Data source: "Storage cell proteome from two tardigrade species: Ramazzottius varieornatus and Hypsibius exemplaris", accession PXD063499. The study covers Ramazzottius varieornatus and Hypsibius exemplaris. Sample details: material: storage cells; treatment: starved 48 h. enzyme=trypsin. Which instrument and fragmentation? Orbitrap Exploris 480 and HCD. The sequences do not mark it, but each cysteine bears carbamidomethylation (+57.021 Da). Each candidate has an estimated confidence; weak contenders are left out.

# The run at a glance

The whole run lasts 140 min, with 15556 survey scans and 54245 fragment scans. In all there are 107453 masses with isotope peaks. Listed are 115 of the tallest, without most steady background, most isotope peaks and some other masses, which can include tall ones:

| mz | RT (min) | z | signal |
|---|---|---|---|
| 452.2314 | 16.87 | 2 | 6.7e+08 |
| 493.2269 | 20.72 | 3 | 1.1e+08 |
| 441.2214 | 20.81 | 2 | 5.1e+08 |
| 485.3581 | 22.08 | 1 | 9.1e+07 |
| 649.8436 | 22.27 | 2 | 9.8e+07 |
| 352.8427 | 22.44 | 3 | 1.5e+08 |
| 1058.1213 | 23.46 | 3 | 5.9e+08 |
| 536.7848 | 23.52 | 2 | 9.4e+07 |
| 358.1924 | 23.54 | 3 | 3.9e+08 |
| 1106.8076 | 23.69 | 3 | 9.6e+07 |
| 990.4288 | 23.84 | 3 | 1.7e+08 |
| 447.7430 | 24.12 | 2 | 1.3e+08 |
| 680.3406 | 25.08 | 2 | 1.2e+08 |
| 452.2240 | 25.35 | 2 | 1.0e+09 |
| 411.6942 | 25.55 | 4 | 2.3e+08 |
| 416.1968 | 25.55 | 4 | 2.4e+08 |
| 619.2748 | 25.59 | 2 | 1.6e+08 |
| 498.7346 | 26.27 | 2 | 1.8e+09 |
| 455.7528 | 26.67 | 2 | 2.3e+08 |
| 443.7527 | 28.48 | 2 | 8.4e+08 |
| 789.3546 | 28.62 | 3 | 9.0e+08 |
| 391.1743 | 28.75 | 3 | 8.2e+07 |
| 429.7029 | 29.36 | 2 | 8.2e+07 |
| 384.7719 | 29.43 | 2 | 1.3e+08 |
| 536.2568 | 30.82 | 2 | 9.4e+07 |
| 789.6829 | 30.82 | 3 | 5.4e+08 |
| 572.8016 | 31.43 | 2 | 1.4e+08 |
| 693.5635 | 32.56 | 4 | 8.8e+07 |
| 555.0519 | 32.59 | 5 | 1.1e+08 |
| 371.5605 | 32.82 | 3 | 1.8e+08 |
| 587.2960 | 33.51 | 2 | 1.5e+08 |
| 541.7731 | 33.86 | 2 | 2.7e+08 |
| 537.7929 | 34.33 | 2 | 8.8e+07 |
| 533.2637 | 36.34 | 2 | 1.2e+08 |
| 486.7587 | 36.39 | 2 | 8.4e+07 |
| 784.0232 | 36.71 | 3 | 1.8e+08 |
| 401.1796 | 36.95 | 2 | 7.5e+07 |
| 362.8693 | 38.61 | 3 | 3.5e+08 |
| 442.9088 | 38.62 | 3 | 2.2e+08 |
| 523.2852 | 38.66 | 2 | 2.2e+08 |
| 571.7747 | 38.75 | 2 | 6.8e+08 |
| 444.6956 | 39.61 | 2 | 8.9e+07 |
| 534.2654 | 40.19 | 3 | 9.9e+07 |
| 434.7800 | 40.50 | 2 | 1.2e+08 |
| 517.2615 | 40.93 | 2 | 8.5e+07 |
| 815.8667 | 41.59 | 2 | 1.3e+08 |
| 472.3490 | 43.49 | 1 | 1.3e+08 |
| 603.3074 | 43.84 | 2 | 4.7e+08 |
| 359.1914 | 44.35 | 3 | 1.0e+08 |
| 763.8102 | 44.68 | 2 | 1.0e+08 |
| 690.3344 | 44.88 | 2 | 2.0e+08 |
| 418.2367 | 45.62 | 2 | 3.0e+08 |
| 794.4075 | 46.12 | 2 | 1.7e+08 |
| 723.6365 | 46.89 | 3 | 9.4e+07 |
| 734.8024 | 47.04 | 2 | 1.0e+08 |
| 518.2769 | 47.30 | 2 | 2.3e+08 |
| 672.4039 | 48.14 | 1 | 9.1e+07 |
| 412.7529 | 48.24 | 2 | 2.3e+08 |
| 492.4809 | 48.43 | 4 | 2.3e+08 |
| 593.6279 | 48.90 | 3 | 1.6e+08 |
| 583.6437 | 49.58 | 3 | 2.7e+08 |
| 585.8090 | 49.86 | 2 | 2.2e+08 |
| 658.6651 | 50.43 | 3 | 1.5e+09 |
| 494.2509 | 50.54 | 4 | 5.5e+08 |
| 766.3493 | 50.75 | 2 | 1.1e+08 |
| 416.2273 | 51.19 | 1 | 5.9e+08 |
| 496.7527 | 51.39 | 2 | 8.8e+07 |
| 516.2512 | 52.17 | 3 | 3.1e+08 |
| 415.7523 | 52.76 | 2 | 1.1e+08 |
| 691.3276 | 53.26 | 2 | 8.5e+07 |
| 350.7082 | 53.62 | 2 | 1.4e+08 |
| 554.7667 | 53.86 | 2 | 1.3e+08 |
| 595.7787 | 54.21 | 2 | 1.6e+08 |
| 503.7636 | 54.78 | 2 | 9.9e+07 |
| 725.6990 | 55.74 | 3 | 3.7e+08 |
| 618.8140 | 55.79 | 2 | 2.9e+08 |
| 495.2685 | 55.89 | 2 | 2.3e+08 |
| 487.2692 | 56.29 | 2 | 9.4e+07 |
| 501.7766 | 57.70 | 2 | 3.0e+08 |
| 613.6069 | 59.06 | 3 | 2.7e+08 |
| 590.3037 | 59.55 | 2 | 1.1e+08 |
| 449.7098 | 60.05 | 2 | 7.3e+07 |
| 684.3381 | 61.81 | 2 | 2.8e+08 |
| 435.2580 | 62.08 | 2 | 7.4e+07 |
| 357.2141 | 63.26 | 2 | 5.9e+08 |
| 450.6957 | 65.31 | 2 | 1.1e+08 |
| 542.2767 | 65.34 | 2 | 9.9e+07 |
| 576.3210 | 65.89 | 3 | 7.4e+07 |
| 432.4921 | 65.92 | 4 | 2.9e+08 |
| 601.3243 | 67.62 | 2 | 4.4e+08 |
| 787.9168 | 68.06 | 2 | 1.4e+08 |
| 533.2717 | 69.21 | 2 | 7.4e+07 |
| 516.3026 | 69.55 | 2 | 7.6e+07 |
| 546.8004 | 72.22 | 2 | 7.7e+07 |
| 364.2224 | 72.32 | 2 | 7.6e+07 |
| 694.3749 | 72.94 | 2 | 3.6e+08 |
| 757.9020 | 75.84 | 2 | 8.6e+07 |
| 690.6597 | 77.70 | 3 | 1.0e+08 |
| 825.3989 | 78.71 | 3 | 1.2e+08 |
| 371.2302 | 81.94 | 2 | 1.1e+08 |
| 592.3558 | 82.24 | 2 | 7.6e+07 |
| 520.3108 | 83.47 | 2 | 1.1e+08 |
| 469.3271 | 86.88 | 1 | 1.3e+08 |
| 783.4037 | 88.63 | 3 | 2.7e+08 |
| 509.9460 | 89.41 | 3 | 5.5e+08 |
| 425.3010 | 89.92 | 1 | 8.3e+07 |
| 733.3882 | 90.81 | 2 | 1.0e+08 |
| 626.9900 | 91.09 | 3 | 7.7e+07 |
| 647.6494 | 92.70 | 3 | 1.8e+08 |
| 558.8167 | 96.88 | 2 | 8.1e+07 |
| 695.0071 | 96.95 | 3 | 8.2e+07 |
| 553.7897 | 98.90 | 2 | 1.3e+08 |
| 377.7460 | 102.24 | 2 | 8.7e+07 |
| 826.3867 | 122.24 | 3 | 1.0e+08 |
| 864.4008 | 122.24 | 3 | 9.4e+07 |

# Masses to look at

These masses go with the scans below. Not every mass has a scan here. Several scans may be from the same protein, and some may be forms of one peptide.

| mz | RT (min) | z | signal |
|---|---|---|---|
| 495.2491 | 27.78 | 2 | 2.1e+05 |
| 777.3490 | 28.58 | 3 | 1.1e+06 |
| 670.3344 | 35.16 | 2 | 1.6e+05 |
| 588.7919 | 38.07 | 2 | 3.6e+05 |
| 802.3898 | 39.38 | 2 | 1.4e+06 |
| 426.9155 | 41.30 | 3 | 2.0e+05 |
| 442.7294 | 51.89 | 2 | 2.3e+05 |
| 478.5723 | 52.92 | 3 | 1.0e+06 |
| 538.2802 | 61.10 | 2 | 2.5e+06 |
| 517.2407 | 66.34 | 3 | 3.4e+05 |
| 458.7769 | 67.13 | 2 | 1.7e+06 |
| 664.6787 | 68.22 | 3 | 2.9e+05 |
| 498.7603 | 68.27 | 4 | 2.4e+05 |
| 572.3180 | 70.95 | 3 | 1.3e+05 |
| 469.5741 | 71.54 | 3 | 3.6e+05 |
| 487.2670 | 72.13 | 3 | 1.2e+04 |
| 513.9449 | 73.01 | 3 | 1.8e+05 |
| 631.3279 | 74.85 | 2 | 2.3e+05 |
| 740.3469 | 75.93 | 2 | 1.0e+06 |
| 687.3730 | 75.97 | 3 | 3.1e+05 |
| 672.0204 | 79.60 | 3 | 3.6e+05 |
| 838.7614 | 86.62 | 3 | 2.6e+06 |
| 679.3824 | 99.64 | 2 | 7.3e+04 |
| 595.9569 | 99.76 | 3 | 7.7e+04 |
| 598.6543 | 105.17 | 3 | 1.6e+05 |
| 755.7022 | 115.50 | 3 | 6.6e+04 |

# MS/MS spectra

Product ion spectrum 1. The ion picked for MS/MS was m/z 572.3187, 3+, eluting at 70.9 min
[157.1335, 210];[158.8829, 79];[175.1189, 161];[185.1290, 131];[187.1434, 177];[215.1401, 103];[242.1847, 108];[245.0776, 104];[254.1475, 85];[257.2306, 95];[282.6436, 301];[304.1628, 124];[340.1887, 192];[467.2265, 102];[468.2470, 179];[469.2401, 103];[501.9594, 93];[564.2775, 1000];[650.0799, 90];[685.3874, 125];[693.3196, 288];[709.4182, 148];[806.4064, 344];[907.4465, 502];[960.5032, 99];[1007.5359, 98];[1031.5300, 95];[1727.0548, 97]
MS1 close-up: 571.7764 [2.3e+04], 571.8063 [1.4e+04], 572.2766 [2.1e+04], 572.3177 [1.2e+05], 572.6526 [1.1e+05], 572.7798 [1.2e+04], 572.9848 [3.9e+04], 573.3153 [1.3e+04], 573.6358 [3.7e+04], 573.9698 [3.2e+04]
Candidates, best first:
1. IKPLEQVTLEPYER [99%]
Protein: rRNA 2'-O-methyltransferase fibrillarin (RvY_06624-1, A0A1D1UZ97)
Assignments: y4 564.2775, y7 907.4465, y6 806.4064, y4^2 282.6436, y5 693.3196, internal-PLE 340.1887, internal-PLEQ 468.2470, internal-TL-CO 187.1434, y1 175.1189, b6 709.4182, y2 304.1628, b2 242.1847, internal-TL 215.1401, y3 467.2265

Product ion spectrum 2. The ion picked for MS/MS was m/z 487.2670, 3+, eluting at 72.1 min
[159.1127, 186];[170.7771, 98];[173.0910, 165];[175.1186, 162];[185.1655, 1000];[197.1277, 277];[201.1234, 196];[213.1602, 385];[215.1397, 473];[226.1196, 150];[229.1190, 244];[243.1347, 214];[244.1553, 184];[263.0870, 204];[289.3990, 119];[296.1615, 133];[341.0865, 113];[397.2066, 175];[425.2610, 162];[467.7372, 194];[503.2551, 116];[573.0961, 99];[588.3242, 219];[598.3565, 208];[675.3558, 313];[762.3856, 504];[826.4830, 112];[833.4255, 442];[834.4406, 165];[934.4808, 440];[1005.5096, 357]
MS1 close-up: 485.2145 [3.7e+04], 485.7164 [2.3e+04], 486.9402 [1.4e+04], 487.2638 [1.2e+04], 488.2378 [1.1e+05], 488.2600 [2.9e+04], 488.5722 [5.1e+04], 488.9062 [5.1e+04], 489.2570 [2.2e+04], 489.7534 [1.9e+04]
Candidates, best first:
1. LVELATASSYLHR [99%]
Protein: Eukaryotic translation initiation factor 3 subunit M (RvY_18147-1, A0A1D1W9Z4)
Assignments: a2 185.1655, y6 762.3856, internal-EL-CO 215.1397, y7 833.4255, y8 934.4808, b2 213.1602, y9 1005.5096, y5 675.3558, internal-VE 229.1190, y4 588.3242, internal-EL 243.1347, internal-VE-CO 201.1234, y8^2 467.7372, internal-AT 173.0910, y3 425.2610, y1 175.1186, y9^2 503.2551

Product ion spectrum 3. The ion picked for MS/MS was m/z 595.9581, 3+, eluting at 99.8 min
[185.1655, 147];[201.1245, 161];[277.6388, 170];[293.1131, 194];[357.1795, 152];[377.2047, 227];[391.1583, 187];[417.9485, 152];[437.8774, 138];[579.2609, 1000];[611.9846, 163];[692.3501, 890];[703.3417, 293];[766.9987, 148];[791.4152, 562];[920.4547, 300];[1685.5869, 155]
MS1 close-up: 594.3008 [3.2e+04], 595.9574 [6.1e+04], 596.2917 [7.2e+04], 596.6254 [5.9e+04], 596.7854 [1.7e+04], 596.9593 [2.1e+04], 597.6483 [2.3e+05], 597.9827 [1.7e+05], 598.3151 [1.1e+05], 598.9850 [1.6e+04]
Candidates, best first:
1. FQDLGAAYEVLSDTEK [90%]
Protein: J domain-containing protein (RvY_05229-1, A0A1D1V3A6)
Assignments: y5 579.2609, y6 692.3501, y7 791.4152, y8 920.4547, b7 703.3417, y3 377.2047, internal-YE 293.1131, b3 391.1583, internal-LS 201.1245, internal-QDL 357.1795

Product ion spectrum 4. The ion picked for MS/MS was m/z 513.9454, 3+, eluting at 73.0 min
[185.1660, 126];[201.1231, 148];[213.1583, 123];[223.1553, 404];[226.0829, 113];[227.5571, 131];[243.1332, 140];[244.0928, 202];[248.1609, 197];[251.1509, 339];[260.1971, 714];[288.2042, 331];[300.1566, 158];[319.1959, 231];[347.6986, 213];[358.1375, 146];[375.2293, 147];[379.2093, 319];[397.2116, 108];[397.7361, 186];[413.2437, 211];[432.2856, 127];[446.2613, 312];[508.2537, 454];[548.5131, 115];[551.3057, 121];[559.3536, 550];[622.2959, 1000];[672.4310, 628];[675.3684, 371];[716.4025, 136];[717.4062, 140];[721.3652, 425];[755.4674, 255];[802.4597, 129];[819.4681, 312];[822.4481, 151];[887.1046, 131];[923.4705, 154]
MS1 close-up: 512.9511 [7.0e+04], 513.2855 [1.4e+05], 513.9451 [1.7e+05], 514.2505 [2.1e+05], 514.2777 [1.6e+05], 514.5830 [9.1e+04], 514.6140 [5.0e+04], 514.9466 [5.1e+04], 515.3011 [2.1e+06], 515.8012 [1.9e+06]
Candidates, best first:
1. HIGAENVM(+15.99)ILADIK [99%]
Protein: BtpA (RvY_07828-1, A0A1D1V8K1)
Assignments: b6 622.2959, y2 260.1971, y6 672.4310, b5 508.2537, b7 721.3652, a2 223.1553, b2 251.1509, b4 379.2093, y4 446.2613, y7 819.4681, y7-CH4SO 755.4674, internal-ILAD 413.2437, internal-EN 244.0928, internal-LAD 300.1566, y3 375.2293, internal-EN-H2O 226.0829
Likely co-fragmented peptide: NGGEIM(+15.99)TFDQLATK [z=3] - y2 248.1609, y3 319.1959, b4 358.1375, y4 432.2856, y6 675.3684

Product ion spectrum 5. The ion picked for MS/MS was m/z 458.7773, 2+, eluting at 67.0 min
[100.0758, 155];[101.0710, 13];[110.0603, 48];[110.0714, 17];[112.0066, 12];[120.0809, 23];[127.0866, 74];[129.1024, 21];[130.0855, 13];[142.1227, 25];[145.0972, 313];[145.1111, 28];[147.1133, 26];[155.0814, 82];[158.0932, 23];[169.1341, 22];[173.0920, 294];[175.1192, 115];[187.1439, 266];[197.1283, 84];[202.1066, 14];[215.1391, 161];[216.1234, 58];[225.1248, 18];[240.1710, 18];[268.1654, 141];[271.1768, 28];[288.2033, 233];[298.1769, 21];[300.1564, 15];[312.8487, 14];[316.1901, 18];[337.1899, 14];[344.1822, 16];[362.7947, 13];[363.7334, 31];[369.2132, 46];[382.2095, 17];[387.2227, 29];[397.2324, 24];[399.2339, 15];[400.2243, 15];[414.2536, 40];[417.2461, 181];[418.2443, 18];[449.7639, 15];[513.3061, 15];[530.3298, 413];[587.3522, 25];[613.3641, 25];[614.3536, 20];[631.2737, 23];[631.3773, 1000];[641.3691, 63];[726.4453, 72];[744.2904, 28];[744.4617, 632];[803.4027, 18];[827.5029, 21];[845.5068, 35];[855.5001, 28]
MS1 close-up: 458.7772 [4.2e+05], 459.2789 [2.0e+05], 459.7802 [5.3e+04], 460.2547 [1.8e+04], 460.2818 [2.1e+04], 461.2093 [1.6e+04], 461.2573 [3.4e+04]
Candidates, best first:
1. ATLTIELR [99%]
Protein: Uncharacterized protein (RvY_18491, A0A1D1W5Z1)
Assignments: y5 631.3773, y6 744.4617, y4 530.3298, a2 145.0972, b2 173.0920, internal-TL-CO 187.1439, y2 288.2033, y3 417.2461, internal-TL 215.1391, b3-H2O 268.1654, y1 175.1192, internal-TL-H2O 197.1283, b2-H2O 155.0814, y6-H2O 726.4453, b4-H2O 369.2132, y7-H2O^2 414.2536, y7 845.5068, y6-H2O^2 363.7334, b4 387.2227, y2-NH3 271.1768, y5-H2O 613.3641, y1-NH3 158.0932, y7-H2O 827.5029, y5-NH3 614.3536, y5^2 316.1901, internal-TIE 344.1822, y4-NH3 513.3061, y3-H2O 399.2339

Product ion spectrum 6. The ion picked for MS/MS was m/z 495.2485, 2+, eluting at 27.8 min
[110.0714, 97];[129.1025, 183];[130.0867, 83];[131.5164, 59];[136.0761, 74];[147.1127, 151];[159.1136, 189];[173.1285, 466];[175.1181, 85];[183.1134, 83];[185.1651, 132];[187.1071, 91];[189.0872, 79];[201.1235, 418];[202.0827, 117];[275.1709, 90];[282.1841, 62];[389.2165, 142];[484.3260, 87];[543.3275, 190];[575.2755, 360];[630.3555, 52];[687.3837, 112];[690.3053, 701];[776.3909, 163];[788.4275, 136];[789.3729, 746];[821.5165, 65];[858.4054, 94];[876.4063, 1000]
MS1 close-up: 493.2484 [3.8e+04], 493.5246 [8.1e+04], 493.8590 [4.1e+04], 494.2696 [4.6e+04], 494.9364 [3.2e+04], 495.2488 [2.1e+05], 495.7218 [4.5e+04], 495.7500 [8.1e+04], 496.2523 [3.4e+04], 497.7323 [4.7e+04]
Candidates, best first:
1. ISVDGENGAK [99%]
Protein: rRNA 2'-O-methyltransferase fibrillarin (RvY_06624-1, A0A1D1UZ97)
Assignments: y9 876.4063, y8 789.3729, y7 690.3053, a2 173.1285, b2 201.1235, y6 575.2755, internal-SV-CO 159.1136, y1-H2O 129.1025, y1 147.1127, y4 389.2165, internal-SV 187.1071, y3 275.1709, b2-H2O 183.1134, y1-NH3 130.0867, b3-H2O 282.1841

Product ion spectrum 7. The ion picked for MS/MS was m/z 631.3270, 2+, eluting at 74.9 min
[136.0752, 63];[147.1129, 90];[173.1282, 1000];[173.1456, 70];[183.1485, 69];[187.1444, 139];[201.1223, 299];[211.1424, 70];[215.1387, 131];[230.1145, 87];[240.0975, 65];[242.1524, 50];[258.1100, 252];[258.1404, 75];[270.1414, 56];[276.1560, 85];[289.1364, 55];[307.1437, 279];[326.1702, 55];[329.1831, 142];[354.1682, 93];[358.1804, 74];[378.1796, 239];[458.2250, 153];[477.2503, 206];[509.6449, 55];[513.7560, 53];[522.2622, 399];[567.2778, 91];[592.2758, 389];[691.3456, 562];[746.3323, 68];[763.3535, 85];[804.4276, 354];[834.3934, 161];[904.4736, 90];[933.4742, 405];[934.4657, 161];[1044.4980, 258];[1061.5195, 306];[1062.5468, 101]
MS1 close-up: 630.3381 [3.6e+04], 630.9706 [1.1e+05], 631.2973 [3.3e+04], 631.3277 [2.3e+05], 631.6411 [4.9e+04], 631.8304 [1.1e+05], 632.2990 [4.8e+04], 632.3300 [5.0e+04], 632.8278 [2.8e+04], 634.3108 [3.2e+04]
Candidates, best first:
1. SIQEIVDVACK [99%]
Protein: BtpA (RvY_07828-1, A0A1D1V8K1)
Assignments: a2 173.1282, y6 691.3456, y8 933.4742, y9-H2O^2 522.2622, y5 592.2758, y7 804.4276, y9 1061.5195, b2 201.1223, y2 307.1437, y9-NH3 1044.4980, internal-QE 258.1100, y3 378.1796, y4 477.2503, b4 458.2250, b3 329.1831, y1 147.1129, internal-QE-CO 230.1145, internal-QE-H2O 240.0975, internal-IQ 242.1524

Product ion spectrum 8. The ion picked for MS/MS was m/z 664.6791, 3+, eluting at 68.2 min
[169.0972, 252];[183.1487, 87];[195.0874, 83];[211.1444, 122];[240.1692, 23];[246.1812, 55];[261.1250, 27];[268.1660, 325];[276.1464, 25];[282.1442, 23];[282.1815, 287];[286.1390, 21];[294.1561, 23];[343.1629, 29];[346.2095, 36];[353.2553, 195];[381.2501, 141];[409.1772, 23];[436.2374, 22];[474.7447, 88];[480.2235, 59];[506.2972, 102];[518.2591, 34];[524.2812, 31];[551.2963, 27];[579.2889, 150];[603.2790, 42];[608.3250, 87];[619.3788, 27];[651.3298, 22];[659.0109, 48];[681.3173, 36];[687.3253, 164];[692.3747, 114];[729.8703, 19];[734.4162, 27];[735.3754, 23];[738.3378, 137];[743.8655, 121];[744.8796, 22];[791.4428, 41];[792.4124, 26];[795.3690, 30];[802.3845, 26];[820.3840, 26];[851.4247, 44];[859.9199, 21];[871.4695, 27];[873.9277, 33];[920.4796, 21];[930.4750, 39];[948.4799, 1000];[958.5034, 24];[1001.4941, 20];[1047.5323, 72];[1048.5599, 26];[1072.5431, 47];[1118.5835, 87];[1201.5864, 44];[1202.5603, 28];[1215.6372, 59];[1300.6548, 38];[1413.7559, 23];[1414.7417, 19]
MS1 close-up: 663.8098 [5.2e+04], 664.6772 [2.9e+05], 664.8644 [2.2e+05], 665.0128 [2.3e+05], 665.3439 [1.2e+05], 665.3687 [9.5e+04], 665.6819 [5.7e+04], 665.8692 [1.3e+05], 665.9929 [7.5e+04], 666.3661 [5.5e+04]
Candidates, best first:
1. HGVDAVIVENSHDIPYVK [99%]
Protein: BtpA (RvY_07828-1, A0A1D1V8K1)
Assignments: b13^2 687.3253, b6 579.2889, b14^2 743.8655, b7 692.3747, y4 506.2972, b2 195.0874, b5 480.2235, y2 246.1812, precursor-NH3^3 659.0109, y9 1072.5431, y10 1201.5864, b8 791.4428, y11 1300.6548, b16^2 873.9277, internal-VEN 343.1629, a6 551.2963, y7 871.4695, y6 734.4162, y5 619.3788, b3-H2O 276.1464, y8 958.5034, b3 294.1561, b4 409.1772, y12 1413.7559, y7^2 436.2374, internal-VDA 286.1390, b9 920.4796
Likely co-fragmented peptide: IPAVPIGYGDAQK [z=2] - b2 211.1444, b3 282.1815, y3 346.2095, b4 381.2501, y5 518.2591, y6 681.3173, y7 738.3378, y8 851.4247, y9 948.4799, y11 1118.5835, y12 1215.6372

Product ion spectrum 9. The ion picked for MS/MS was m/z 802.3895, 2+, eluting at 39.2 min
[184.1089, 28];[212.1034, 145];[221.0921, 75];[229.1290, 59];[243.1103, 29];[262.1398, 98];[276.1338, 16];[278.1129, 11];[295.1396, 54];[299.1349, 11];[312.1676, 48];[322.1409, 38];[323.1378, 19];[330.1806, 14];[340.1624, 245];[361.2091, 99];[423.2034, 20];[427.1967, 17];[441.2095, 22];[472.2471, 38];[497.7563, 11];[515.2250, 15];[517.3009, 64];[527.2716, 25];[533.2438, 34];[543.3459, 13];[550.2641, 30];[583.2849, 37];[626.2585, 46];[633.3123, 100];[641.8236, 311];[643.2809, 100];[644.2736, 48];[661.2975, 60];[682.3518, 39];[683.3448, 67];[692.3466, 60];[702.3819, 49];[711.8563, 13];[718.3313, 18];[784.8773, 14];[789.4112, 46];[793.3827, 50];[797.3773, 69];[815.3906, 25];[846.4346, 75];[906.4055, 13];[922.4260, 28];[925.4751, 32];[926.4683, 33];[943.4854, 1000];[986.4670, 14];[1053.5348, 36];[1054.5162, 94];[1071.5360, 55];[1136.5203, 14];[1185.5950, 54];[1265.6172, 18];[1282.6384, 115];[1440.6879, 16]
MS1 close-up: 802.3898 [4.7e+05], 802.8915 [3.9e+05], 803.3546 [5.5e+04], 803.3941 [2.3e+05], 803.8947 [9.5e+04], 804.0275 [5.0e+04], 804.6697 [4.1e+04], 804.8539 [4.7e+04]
Candidates, best first:
1. YGTPNQPGSGQGVVDK [99%]
Protein: Uncharacterized protein (RvY_04694-1, A0A1D1UT55)
Assignments: y10 943.4854, y13^2 641.8236, internal-PNQ 340.1624, internal-PN 212.1034, y13 1282.6384, y13-NH3^2 633.3123, b6-H2O 643.2809, y3 361.2091, y2 262.1398, y11-NH3 1054.5162, b2 221.0921, y9 846.4346, y14-H2O^2 683.3448, y5 517.3009, y14^2 692.3466, b6 661.2975, y11 1071.5360, y12 1185.5950, precursor-H2O^2 793.3827, y7 702.3819, b6-NH3 644.2736, y8 789.4112, b3 322.1409, y10^2 472.2471, y11-H2O 1053.5348, b5 533.2438, y10-NH3 926.4683, y10-H2O 925.4751, internal-NQ 243.1103, internal-PN-CO 184.1089, y11-H2O^2 527.2716, internal-TPNQ 441.2095, y13-NH3 1265.6172, internal-PGSGQ 427.1967, b5-H2O 515.2250, y15-H2O^2 711.8563, internal-PGSG 299.1349

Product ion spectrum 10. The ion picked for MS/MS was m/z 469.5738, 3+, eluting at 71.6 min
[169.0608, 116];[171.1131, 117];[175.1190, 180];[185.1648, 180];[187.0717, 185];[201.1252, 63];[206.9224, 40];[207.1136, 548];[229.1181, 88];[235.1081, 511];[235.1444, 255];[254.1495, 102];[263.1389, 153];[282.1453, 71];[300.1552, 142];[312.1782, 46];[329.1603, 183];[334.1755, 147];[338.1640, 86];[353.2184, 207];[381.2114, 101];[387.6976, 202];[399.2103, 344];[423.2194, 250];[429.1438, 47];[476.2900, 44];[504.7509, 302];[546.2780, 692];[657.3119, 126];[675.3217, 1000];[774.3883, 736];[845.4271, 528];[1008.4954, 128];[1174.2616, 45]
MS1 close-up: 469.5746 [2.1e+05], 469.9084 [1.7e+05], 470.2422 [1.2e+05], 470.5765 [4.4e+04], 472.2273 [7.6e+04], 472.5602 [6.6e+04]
Candidates, best first:
1. EGLVYAVEFSHR [99%]
Protein: rRNA 2'-O-methyltransferase fibrillarin (RvY_06624-1, A0A1D1UZ97)
Assignments: y5 675.3217, y6 774.3883, y4 546.2780, internal-YA-CO 207.1136, y7 845.4271, internal-YA 235.1081, y3 399.2103, y8^2 504.7509, internal-VY-CO 235.1444, y7^2 423.2194, y6^2 387.6976, b2 187.0717, y5-H2O^2 329.1603, y1 175.1190, internal-VY 263.1389, internal-VYA 334.1755, b3 300.1552, b9 1008.4954, y5-H2O 657.3119, internal-GL 171.1131, b2-H2O 169.0608, b4-H2O 381.2114, internal-VE 229.1181, y5^2 338.1640, b3-H2O 282.1453, internal-VE-CO 201.1252, y2 312.1782

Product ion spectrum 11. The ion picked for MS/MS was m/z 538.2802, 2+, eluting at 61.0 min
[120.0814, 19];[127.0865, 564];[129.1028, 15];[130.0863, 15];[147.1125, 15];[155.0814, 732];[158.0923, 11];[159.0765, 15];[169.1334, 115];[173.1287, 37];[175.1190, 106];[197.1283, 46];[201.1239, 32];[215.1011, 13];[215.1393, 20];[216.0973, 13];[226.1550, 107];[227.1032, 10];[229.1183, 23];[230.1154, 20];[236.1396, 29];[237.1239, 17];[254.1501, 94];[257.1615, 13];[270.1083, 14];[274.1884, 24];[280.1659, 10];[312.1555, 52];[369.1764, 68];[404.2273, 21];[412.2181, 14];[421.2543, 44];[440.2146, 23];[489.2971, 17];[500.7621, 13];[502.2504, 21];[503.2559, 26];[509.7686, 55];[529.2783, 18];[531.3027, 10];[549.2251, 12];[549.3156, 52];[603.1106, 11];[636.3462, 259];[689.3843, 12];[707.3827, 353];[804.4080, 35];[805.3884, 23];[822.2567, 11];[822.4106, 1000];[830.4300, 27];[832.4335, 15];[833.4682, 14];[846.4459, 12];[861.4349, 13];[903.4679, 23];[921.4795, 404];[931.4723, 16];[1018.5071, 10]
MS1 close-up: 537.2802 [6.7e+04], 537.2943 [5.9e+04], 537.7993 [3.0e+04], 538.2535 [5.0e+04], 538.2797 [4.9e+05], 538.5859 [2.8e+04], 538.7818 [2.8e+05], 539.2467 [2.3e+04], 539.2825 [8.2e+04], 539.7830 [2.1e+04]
Candidates, best first:
1. GPVDASQFVR [99%]
Protein: Uncharacterized protein (RvY_04694-1, A0A1D1UT55)
Assignments: y7 822.4106, b2 155.0814, a2 127.0865, y8 921.4795, y6 707.3827, y5 636.3462, internal-PV-CO 169.1334, a3 226.1550, y1 175.1190, b3 254.1501, b4 369.1764, y9^2 509.7686, y4 549.3156, internal-PVD 312.1555, internal-PV 197.1283, y3 421.2543, b3-H2O 236.1396, y2 274.1884, y7-NH3 805.3884, y8-H2O 903.4679, b5 440.2146, y3-NH3 404.2273, Imm-F 120.0814, precursor-H2O^2 529.2783, internal-AS 159.0765, a5 412.2181, y2-NH3 257.1615, internal-VD 215.1011, internal-SQ 216.0973, y9-H2O^2 500.7621, y1-NH3 158.0923, y4-H2O 531.3027

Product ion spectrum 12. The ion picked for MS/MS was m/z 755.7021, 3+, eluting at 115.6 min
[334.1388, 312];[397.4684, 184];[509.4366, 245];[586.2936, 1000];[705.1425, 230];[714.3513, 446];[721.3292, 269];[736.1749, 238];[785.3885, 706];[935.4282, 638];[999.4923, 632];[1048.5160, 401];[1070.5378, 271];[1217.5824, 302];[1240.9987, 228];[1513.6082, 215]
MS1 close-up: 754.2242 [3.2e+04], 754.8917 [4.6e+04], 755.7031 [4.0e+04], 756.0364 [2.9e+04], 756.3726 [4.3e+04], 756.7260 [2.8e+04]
Candidates, best first:
1. M(+15.99)IVDM(+15.99)VDVIFADVAQPDQAR [90%]
Protein: rRNA 2'-O-methyltransferase fibrillarin (RvY_06624-1, A0A1D1UZ97)
Assignments: y5 586.2936, y7 785.3885, b8 935.4282, y9 999.4923, y6 714.3513, b9 1048.5160, internal-FAD 334.1388, y11 1217.5824, y10 1070.5378, b6 721.3292

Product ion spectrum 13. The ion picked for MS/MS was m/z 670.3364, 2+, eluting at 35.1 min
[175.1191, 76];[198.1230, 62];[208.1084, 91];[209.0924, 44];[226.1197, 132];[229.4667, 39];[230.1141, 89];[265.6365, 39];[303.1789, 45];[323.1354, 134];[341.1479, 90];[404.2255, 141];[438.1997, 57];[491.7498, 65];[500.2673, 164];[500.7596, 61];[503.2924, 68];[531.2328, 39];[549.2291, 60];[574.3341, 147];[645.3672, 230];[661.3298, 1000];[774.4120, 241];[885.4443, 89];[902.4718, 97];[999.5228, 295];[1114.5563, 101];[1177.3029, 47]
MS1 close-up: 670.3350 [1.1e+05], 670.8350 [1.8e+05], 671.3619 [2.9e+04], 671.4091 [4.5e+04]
Candidates, best first:
1. QPDPQEAAVTQR [99%]
Protein: BtpA (RvY_07828-1, A0A1D1V8K1)
Assignments: precursor-H2O^2 661.3298, y9 999.5228, y7 774.4120, y6 645.3672, y9^2 500.2673, y5 574.3341, y3 404.2255, b3-H2O 323.1354, b2 226.1197, y10 1114.5563, y8 902.4718, b2-H2O 208.1084, b3 341.1479, internal-TQ 230.1141, y8-NH3 885.4443, y1 175.1191, y4 503.2924, y9-NH3^2 491.7498, a2 198.1230, b5-NH3 549.2291, b4 438.1997, y2 303.1789, b2-NH3 209.0924

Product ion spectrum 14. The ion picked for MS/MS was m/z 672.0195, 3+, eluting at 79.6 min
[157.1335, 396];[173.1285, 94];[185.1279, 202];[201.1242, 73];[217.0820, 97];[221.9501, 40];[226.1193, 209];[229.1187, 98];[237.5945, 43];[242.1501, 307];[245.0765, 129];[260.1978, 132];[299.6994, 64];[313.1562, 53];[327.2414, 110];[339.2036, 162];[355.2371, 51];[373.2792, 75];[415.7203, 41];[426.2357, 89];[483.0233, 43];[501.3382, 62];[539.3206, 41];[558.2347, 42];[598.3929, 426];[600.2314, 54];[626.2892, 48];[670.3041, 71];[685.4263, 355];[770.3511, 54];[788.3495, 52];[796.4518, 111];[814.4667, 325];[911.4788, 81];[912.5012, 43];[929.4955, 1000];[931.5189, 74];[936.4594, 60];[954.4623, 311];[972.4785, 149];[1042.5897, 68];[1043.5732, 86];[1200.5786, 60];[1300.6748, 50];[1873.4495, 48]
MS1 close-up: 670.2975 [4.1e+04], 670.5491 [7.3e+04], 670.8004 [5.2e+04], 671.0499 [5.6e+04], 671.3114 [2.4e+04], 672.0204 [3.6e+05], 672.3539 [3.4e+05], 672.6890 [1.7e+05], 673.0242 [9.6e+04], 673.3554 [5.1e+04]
Candidates, best first:
1. AIGLGGTSGGGGSIDESPQLIK [99%]
Protein: Uncharacterized protein (RvY_04694-1, A0A1D1UT55)
Assignments: y8 929.4955, y5 598.3929, a2 157.1335, y6 685.4263, y7 814.4667, b13-H2O 954.4623, b3 242.1501, internal-PQ 226.1193, b2 185.1279, internal-PQL 339.2036, b13 972.4785, y2 260.1978, internal-DE 245.0765, y7-H2O 796.4518, a4 327.2414, internal-ID 229.1187, internal-ES 217.0820, internal-SI-CO 173.1285, internal-SPQL 426.2357, y8-H2O 911.4788, y3 373.2792, internal-SI 201.1242, y9 1042.5897, y5^2 299.6994, y4 501.3382, b15 1200.5786, b4 355.2371, y13 1300.6748

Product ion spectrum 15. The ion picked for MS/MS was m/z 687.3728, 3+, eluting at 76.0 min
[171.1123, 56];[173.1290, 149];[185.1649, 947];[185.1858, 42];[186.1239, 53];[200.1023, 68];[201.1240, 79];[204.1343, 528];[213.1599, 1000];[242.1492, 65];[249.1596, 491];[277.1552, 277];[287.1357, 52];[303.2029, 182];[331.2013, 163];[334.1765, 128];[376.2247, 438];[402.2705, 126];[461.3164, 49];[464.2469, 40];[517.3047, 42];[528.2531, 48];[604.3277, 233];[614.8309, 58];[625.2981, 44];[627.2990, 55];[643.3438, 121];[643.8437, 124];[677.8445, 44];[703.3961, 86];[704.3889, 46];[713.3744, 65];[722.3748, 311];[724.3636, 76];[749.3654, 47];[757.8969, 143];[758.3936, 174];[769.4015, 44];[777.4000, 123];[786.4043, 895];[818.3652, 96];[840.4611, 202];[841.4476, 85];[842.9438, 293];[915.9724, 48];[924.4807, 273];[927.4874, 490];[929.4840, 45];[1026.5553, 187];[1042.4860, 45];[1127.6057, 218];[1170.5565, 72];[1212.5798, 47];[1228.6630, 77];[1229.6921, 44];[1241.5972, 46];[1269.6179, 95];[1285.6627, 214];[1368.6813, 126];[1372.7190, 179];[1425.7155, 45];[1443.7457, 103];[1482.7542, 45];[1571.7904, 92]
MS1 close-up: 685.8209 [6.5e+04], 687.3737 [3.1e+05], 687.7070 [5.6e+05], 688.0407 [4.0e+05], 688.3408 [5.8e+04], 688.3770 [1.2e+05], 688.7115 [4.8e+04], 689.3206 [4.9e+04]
Candidates, best first:
1. VLYLGAASGTTVSHVSDVVGK [99%]
Protein: rRNA 2'-O-methyltransferase fibrillarin (RvY_06624-1, A0A1D1UZ97)
Assignments: b2 213.1599, a2 185.1649, y17^2 786.4043, y2 204.1343, internal-LY-CO 249.1596, y9 927.4874, b3 376.2247, y15^2 722.3748, y18^2 842.9438, internal-LY 277.1552, y19^2 924.4807, y6 604.3277, y11 1127.6057, y13 1285.6627, y8 840.4611, y10 1026.5553, y3 303.2029, y14 1372.7190, y16^2 iso1 758.3936, internal-TV-CO 173.1290, y16^2 757.8969, internal-YLG 334.1765, y4 402.2705, y13^2 iso1 643.8437, y17-H2O^2 777.4000, y13^2 643.3438, y15 1443.7457, y17 1571.7904, y7 703.3961, internal-TV 201.1240, y12 1228.6630, internal-GAA 200.1023, internal-LGA 242.1492, y15-H2O^2 713.3744, y12^2 614.8309, internal-LG 171.1123, y2-H2O 186.1239, internal-GAAS 287.1357, y19-NH3^2 915.9724, y15-H2O 1425.7155, y14-H2O^2 677.8445, y5 517.3047, y9^2 464.2469

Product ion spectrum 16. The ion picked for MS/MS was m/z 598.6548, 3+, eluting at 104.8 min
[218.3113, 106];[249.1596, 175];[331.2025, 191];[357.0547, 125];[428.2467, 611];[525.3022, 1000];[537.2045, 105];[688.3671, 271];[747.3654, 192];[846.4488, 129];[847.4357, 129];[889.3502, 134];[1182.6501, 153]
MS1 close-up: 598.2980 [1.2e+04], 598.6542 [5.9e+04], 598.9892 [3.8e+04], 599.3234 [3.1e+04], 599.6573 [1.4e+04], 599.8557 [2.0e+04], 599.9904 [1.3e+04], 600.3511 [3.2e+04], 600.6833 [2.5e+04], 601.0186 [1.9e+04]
Candidates, best first:
1. LYDQGGLVFLYPPPSK [90%]
Protein: Uncharacterized protein (RvY_18491, A0A1D1W5Z1)
Assignments: y5 525.3022, y4 428.2467, y6 688.3671, b7 747.3654, y3 331.2025, a2 249.1596, b8 846.4488

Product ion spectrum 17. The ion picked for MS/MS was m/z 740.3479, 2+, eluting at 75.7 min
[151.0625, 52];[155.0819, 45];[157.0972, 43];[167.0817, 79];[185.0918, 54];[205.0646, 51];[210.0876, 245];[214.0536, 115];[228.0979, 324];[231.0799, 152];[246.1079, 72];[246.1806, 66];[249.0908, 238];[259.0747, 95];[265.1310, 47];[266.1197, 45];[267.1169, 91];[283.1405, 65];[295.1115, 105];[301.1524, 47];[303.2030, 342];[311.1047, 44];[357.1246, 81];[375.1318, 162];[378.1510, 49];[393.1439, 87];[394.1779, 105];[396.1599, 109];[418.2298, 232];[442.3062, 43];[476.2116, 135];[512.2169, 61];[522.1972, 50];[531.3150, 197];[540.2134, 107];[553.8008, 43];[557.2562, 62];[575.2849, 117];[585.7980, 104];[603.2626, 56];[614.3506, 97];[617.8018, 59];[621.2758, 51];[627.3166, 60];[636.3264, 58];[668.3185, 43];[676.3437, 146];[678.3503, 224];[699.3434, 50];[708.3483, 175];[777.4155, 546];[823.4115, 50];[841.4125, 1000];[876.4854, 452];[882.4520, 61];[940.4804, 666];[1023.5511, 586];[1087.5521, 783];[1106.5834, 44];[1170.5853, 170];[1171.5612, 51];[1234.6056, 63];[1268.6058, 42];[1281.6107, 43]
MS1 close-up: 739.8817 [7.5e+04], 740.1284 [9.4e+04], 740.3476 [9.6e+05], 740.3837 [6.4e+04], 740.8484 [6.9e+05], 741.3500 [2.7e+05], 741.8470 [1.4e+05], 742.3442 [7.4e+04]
Candidates, best first:
1. GSTM(+15.99)FVYM(+15.99)IDGVK [99%]
Protein: Uncharacterized protein (RvY_18491, A0A1D1W5Z1)
Assignments: y7 841.4125, y9 1087.5521, y8 940.4804, y9-CH4SO 1023.5511, y7-CH4SO 777.4155, y8-CH4SO 876.4854, y3 303.2030, b3-H2O 228.0979, internal-TM(+15.99) 249.0908, y4 418.2298, y6 678.3503, y5 531.3150, precursor-CH4SO^2 708.3483, y10-CH4SO 1170.5853, b4-H2O 375.1318, internal-TM(+15.99)-H2O 231.0799, b5-CH4SO 476.2116, b6-CH4SO 575.2849, internal-TM(+15.99)F 396.1599, b5 540.2134, internal-M(+15.99)FV 394.1779, internal-M(+15.99)F 295.1115, y10-CH4SO^2 585.7980, y6-CH4SO 614.3506, internal-M(+15.99)F-CO 267.1169, b4 393.1439, b3 246.1079, y2 246.1806, a5 512.2169, y10^2 617.8018, b6-H2O 621.2758, y7-H2O 823.4115, b5-H2O 522.1972, internal-TM(+15.99)F-H2O 378.1510, internal-YM(+15.99) 311.1047, y11^2 668.3185, internal-GV 157.0972

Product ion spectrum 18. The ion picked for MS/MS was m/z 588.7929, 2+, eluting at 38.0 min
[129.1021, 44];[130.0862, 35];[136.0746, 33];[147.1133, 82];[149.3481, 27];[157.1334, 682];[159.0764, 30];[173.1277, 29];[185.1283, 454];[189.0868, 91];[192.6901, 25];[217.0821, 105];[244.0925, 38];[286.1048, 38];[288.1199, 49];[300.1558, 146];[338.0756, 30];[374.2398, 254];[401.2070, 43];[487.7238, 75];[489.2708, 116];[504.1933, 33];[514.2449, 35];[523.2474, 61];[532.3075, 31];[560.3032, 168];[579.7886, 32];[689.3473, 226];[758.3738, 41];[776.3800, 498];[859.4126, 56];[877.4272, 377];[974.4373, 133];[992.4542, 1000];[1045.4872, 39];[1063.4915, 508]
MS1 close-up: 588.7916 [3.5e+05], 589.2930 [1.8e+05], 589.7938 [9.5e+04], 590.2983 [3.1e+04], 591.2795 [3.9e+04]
Candidates, best first:
1. LADTSEADGGLK [99%]
Protein: Eukaryotic translation initiation factor 3 subunit M (RvY_18147-1, A0A1D1W9Z4)
Assignments: y10 992.4542, a2 157.1334, y11 1063.4915, y8 776.3800, b2 185.1283, y9 877.4272, y4 374.2398, y7 689.3473, y6 560.3032, b3 300.1558, y10-H2O 974.4373, y5 489.2708, internal-DT 217.0821, internal-TS 189.0868, y1 147.1133, y10-H2O^2 487.7238, y11-H2O^2 523.2474, y9-H2O 859.4126, internal-ADT 288.1199, y1-H2O 129.1021, b4 401.2070, y8-H2O 758.3738, y11-H2O 1045.4872, internal-ADG 244.0925, y1-NH3 130.0862, precursor-H2O^2 579.7886

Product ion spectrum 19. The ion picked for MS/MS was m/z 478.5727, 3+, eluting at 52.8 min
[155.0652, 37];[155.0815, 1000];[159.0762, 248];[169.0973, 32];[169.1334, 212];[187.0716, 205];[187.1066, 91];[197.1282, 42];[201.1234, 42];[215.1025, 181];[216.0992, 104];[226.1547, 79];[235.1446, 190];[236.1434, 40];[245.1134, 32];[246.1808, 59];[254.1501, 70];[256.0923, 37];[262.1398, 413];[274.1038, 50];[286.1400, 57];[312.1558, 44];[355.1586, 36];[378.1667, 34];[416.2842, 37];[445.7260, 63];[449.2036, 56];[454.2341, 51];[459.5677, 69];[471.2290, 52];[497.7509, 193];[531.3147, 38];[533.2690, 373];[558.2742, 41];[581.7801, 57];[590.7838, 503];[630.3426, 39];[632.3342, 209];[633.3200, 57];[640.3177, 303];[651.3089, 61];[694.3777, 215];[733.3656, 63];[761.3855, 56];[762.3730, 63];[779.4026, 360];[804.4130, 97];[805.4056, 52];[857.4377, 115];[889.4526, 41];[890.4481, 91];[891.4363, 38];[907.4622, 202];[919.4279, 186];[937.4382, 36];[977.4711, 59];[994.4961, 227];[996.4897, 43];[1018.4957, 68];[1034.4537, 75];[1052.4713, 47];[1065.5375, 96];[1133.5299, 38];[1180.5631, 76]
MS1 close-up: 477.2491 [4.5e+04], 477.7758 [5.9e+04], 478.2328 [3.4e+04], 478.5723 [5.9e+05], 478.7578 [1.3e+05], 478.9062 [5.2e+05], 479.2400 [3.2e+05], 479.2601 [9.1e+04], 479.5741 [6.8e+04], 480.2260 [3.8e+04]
Compared with scan 11, this peptide measures about 358.15 Da heavier. Recurring here: that scan's b2 and b3. Shifted by that mass: that scan's y1 to 533.2690 (y4 here), y2 to 632.3342 (y5 here), y3 to 779.4026 (y6 here), y4 to 907.4622 (y7 here), y5 to 994.4961 (y8 here).
Candidates, best first:
1. GPVDASQFVRDDK [99%]
Protein: Uncharacterized protein (RvY_04694-1, A0A1D1UT55)
Assignments: b2 155.0815, y10^2 590.7838, y2 262.1398, y4 533.2690, y6 779.4026, y11^2 640.3177, internal-AS 159.0762, y8 994.4961, internal-PV-CO 169.1334, y5 632.3342, internal-DA 187.0716, y7 907.4622, y8^2 497.7509, internal-VD 215.1025, internal-SQ 216.0992, y9 1065.5375, internal-VD-CO 187.1066, a3 226.1547, y10 1180.5631, b3 254.1501, y12^3 459.5677, y7-NH3^2 445.7260, y6-NH3 762.3730, y8-NH3 977.4711, y10-H2O^2 581.7801, internal-VDA 286.1400, y7^2 454.2341, internal-DAS 274.1038, internal-PVD 312.1558, internal-PV 197.1282, y7-H2O 889.4526, internal-DAS-H2O 256.0923, y2-NH3 245.1134

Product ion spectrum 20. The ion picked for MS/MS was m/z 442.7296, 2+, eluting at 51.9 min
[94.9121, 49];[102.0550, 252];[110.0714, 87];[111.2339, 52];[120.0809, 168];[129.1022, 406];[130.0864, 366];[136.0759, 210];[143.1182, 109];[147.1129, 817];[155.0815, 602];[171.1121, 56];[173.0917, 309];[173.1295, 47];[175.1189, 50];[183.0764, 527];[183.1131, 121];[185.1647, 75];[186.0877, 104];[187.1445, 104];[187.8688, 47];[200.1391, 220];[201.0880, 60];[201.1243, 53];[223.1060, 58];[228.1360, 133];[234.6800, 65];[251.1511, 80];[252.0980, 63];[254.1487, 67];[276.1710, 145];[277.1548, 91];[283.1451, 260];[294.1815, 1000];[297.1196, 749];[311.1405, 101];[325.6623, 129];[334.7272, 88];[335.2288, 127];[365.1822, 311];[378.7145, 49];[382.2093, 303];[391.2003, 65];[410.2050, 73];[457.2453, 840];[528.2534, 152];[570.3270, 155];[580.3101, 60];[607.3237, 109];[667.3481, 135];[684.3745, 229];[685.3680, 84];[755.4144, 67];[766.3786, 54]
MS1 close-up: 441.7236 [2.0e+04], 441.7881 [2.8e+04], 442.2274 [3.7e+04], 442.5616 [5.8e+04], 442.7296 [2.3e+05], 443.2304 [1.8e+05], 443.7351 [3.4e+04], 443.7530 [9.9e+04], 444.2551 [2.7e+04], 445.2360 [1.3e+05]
Candidates, best first:
1. EANIYFK [95%]
Protein: BtpA (RvY_07828-1, A0A1D1V8K1)
Assignments: y2 294.1815, y3 457.2453, y1 147.1129, b3-H2O 297.1196, b2-H2O 183.0764, y1-H2O 129.1022, y1-NH3 130.0864, a2 173.0917, internal-YF-CO 283.1451, a1 102.0550, y5 684.3745, internal-NI-CO 200.1391, Imm-Y 136.0759, Imm-F 120.0809, y4 570.3270, y2-H2O 276.1710, y5-NH3 667.3481, internal-NI 228.1360, internal-AN 186.0877, internal-YF 311.1405, y2-NH3 277.1548, b4-H2O 410.2050, y6 755.4144, internal-NIY 391.2003, b2 201.0880

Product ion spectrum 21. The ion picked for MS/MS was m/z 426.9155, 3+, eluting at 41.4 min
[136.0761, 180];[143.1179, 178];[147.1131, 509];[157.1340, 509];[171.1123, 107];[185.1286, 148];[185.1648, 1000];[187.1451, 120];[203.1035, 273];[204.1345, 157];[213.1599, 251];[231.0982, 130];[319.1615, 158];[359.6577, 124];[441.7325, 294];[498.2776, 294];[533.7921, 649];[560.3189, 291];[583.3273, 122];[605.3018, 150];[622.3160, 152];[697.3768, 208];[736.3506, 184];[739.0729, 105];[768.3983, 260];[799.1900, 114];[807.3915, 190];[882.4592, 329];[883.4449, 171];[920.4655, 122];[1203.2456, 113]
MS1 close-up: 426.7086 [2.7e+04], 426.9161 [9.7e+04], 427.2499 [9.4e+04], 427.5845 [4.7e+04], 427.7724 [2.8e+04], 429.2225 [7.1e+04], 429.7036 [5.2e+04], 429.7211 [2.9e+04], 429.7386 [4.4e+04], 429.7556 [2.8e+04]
Candidates, best first:
1. IVALNAHHYLK [99%]
Protein: rRNA 2'-O-methyltransferase fibrillarin (RvY_06624-1, A0A1D1UZ97)
Assignments: a2 185.1648, y9^2 533.7921, y1 147.1131, internal-AL-CO 157.1340, y7 882.4592, y8^2 498.2776, y7^2 441.7325, y4 560.3189, b2 213.1599, y5 697.3768, Imm-Y 136.0761, internal-VA-CO 143.1179, internal-AL 185.1286, y10^2 583.3273, internal-VA 171.1123

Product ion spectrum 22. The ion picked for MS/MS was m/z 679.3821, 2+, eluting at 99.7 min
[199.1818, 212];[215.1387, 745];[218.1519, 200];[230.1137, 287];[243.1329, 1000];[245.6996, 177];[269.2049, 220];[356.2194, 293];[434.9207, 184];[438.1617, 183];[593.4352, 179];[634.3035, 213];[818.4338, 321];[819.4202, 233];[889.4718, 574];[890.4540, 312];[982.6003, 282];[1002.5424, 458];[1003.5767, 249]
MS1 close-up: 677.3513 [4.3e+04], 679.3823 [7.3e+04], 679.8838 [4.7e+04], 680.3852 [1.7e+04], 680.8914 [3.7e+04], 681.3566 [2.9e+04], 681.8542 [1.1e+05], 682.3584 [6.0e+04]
Candidates, best first:
1. ELILAAIDSVDAK [99%]
Protein: SAM-dependent MTase RsmB/NOP-type domain-containing protein (RvY_09626-1, A0A1D1VFF0)
Assignments: b2 243.1329, a2 215.1387, y9 889.4718, y10 1002.5424, y8 818.4338, b3 356.2194, y6 634.3035, y2 218.1519

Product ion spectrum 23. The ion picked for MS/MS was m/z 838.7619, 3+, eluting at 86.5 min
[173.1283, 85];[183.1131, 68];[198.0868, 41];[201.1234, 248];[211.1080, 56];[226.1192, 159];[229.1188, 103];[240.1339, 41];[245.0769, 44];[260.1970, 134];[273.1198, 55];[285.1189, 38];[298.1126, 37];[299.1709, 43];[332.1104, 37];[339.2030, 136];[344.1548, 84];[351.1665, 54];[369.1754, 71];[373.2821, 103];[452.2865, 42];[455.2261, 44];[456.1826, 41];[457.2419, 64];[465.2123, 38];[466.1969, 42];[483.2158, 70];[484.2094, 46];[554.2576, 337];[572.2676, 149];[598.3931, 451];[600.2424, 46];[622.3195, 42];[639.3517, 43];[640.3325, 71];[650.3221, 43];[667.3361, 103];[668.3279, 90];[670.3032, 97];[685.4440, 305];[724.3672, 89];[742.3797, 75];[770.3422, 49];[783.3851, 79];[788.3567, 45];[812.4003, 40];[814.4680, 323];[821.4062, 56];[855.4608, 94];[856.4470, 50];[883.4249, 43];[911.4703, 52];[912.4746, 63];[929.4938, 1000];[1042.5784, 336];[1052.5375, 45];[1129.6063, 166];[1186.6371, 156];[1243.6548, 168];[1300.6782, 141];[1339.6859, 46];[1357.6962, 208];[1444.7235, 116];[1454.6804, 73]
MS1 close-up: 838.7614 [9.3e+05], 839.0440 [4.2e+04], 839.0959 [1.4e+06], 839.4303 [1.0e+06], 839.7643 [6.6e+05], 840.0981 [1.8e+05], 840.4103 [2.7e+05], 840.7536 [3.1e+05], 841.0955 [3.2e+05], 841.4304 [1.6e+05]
Relative to scan 14, the neutral mass is about 500.23 Da heavier. Recurring here: that scan's y2, y3, y5, y7, y8, y9 and y13. Shifted by that mass: scan 14's b3 to 742.3797 (b8 here), b4 to 855.4608 (b9 here).
Candidates, best first:
1. EVGTNAIGLGGTSGGGGSIDESPQLIK [99%]
Protein: Uncharacterized protein (RvY_04694-1, A0A1D1UT55)
Assignments: y8 929.4938, y5 598.3931, b6-H2O 554.2576, y9 1042.5784, y7 814.4680, a2 201.1234, y14 1357.6962, y12 1243.6548, y10 1129.6063, internal-PQ 226.1192, y11 1186.6371, b6 572.2676, y13 1300.6782, internal-PQL 339.2030, y2 260.1970, y15 1444.7235, b2 229.1188, y3 373.2821, b7-H2O 667.3361, b9 855.4608, b7-NH3 668.3279, b8-H2O 724.3672, internal-GTNA 344.1548, b8 742.3797, b18-H2O 1454.6804, b4-H2O 369.1754, b5-H2O 483.2158, b10 912.4746, y18-H2O^2 821.4062, b2-H2O 211.1080, internal-GTN 273.1198, y14-H2O 1339.6859, b5-NH3 484.2094, b12-H2O 1052.5375, internal-DE 245.0769, internal-NAI 299.1709, internal-PQLI 452.2865, internal-DES 332.1104

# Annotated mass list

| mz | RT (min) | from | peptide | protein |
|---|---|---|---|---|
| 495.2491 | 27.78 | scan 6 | ISVDGENGAK | rRNA 2'-O-methyltransferase fibrillarin (A0A1D1UZ97) |
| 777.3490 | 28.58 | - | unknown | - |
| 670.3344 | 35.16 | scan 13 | QPDPQEAAVTQR | BtpA (A0A1D1V8K1) |
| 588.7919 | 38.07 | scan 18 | LADTSEADGGLK | Eukaryotic translation initiation factor 3 subunit M (A0A1D1W9Z4) |
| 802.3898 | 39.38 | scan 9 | YGTPNQPGSGQGVVDK | Uncharacterized protein (A0A1D1UT55) |
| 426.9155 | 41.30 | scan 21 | IVALNAHHYLK | rRNA 2'-O-methyltransferase fibrillarin (A0A1D1UZ97) |
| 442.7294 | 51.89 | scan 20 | EANIYFK | BtpA (A0A1D1V8K1) |
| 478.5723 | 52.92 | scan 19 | GPVDASQFVRDDK | Uncharacterized protein (A0A1D1UT55) |
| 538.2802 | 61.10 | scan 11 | GPVDASQFVR | Uncharacterized protein (A0A1D1UT55) |
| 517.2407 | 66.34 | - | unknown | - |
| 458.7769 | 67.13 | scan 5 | ATLTIELR | Uncharacterized protein (A0A1D1W5Z1) |
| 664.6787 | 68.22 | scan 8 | HGVDAVIVENSHDIPYVK | BtpA (A0A1D1V8K1) |
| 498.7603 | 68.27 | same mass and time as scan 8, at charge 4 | HGVDAVIVENSHDIPYVK | BtpA (A0A1D1V8K1) |
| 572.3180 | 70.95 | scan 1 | IKPLEQVTLEPYER | rRNA 2'-O-methyltransferase fibrillarin (A0A1D1UZ97) |
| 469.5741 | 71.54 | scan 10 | EGLVYAVEFSHR | rRNA 2'-O-methyltransferase fibrillarin (A0A1D1UZ97) |
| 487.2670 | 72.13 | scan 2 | LVELATASSYLHR | Eukaryotic translation initiation factor 3 subunit M (A0A1D1W9Z4) |
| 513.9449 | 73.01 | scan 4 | HIGAENVM(+15.99)ILADIK | BtpA (A0A1D1V8K1) |
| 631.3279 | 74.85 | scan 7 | SIQEIVDVACK | BtpA (A0A1D1V8K1) |
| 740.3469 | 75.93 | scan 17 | GSTM(+15.99)FVYM(+15.99)IDGVK | Uncharacterized protein (A0A1D1W5Z1) |
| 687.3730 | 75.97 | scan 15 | VLYLGAASGTTVSHVSDVVGK | rRNA 2'-O-methyltransferase fibrillarin (A0A1D1UZ97) |
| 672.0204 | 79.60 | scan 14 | AIGLGGTSGGGGSIDESPQLIK | Uncharacterized protein (A0A1D1UT55) |
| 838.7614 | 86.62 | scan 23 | EVGTNAIGLGGTSGGGGSIDESPQLIK | Uncharacterized protein (A0A1D1UT55) |
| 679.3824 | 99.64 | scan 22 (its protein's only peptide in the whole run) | ELILAAIDSVDAK | SAM-dependent MTase RsmB/NOP-type domain-containing protein (A0A1D1VFF0) (rests on one peptide) |
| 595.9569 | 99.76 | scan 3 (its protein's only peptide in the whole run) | FQDLGAAYEVLSDTEK | J domain-containing protein (A0A1D1V3A6) (rests on one peptide) |
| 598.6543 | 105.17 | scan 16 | LYDQGGLVFLYPPPSK | Uncharacterized protein (A0A1D1W5Z1) |
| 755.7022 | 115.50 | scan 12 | M(+15.99)IVDM(+15.99)VDVIFADVAQPDQAR | rRNA 2'-O-methyltransferase fibrillarin (A0A1D1UZ97) |

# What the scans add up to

- Scans 1, 6, 10, 12, 15 and 21: 6 peptides of rRNA 2'-O-methyltransferase fibrillarin (RvY_06624-1, A0A1D1UZ97). These scans cover residues 145-154, 186-218, 248-278 and 314-327 of its 342 residues.
- Scans 2 and 18: 2 peptides of Eukaryotic translation initiation factor 3 subunit M (RvY_18147-1, A0A1D1W9Z4). These scans cover residues 100-111 and 141-153 of its 391 residues.
- Scans 4, 7, 8, 13 and 20: 5 peptides of BtpA (RvY_07828-1, A0A1D1V8K1). These scans cover residues 40-75, 156-169 and 208-219 of its 298 residues.
- Scans 5, 16 and 17: 3 peptides of Uncharacterized protein (RvY_18491, A0A1D1W5Z1). These scans cover residues 197-212, 257-264 and 275-287 of its 372 residues.
- Scans 9, 11, 14, 19 and 23: 5 peptides of Uncharacterized protein (RvY_04694-1, A0A1D1UT55). These scans cover residues 30-42, 50-76 and 161-176 of its 176 residues.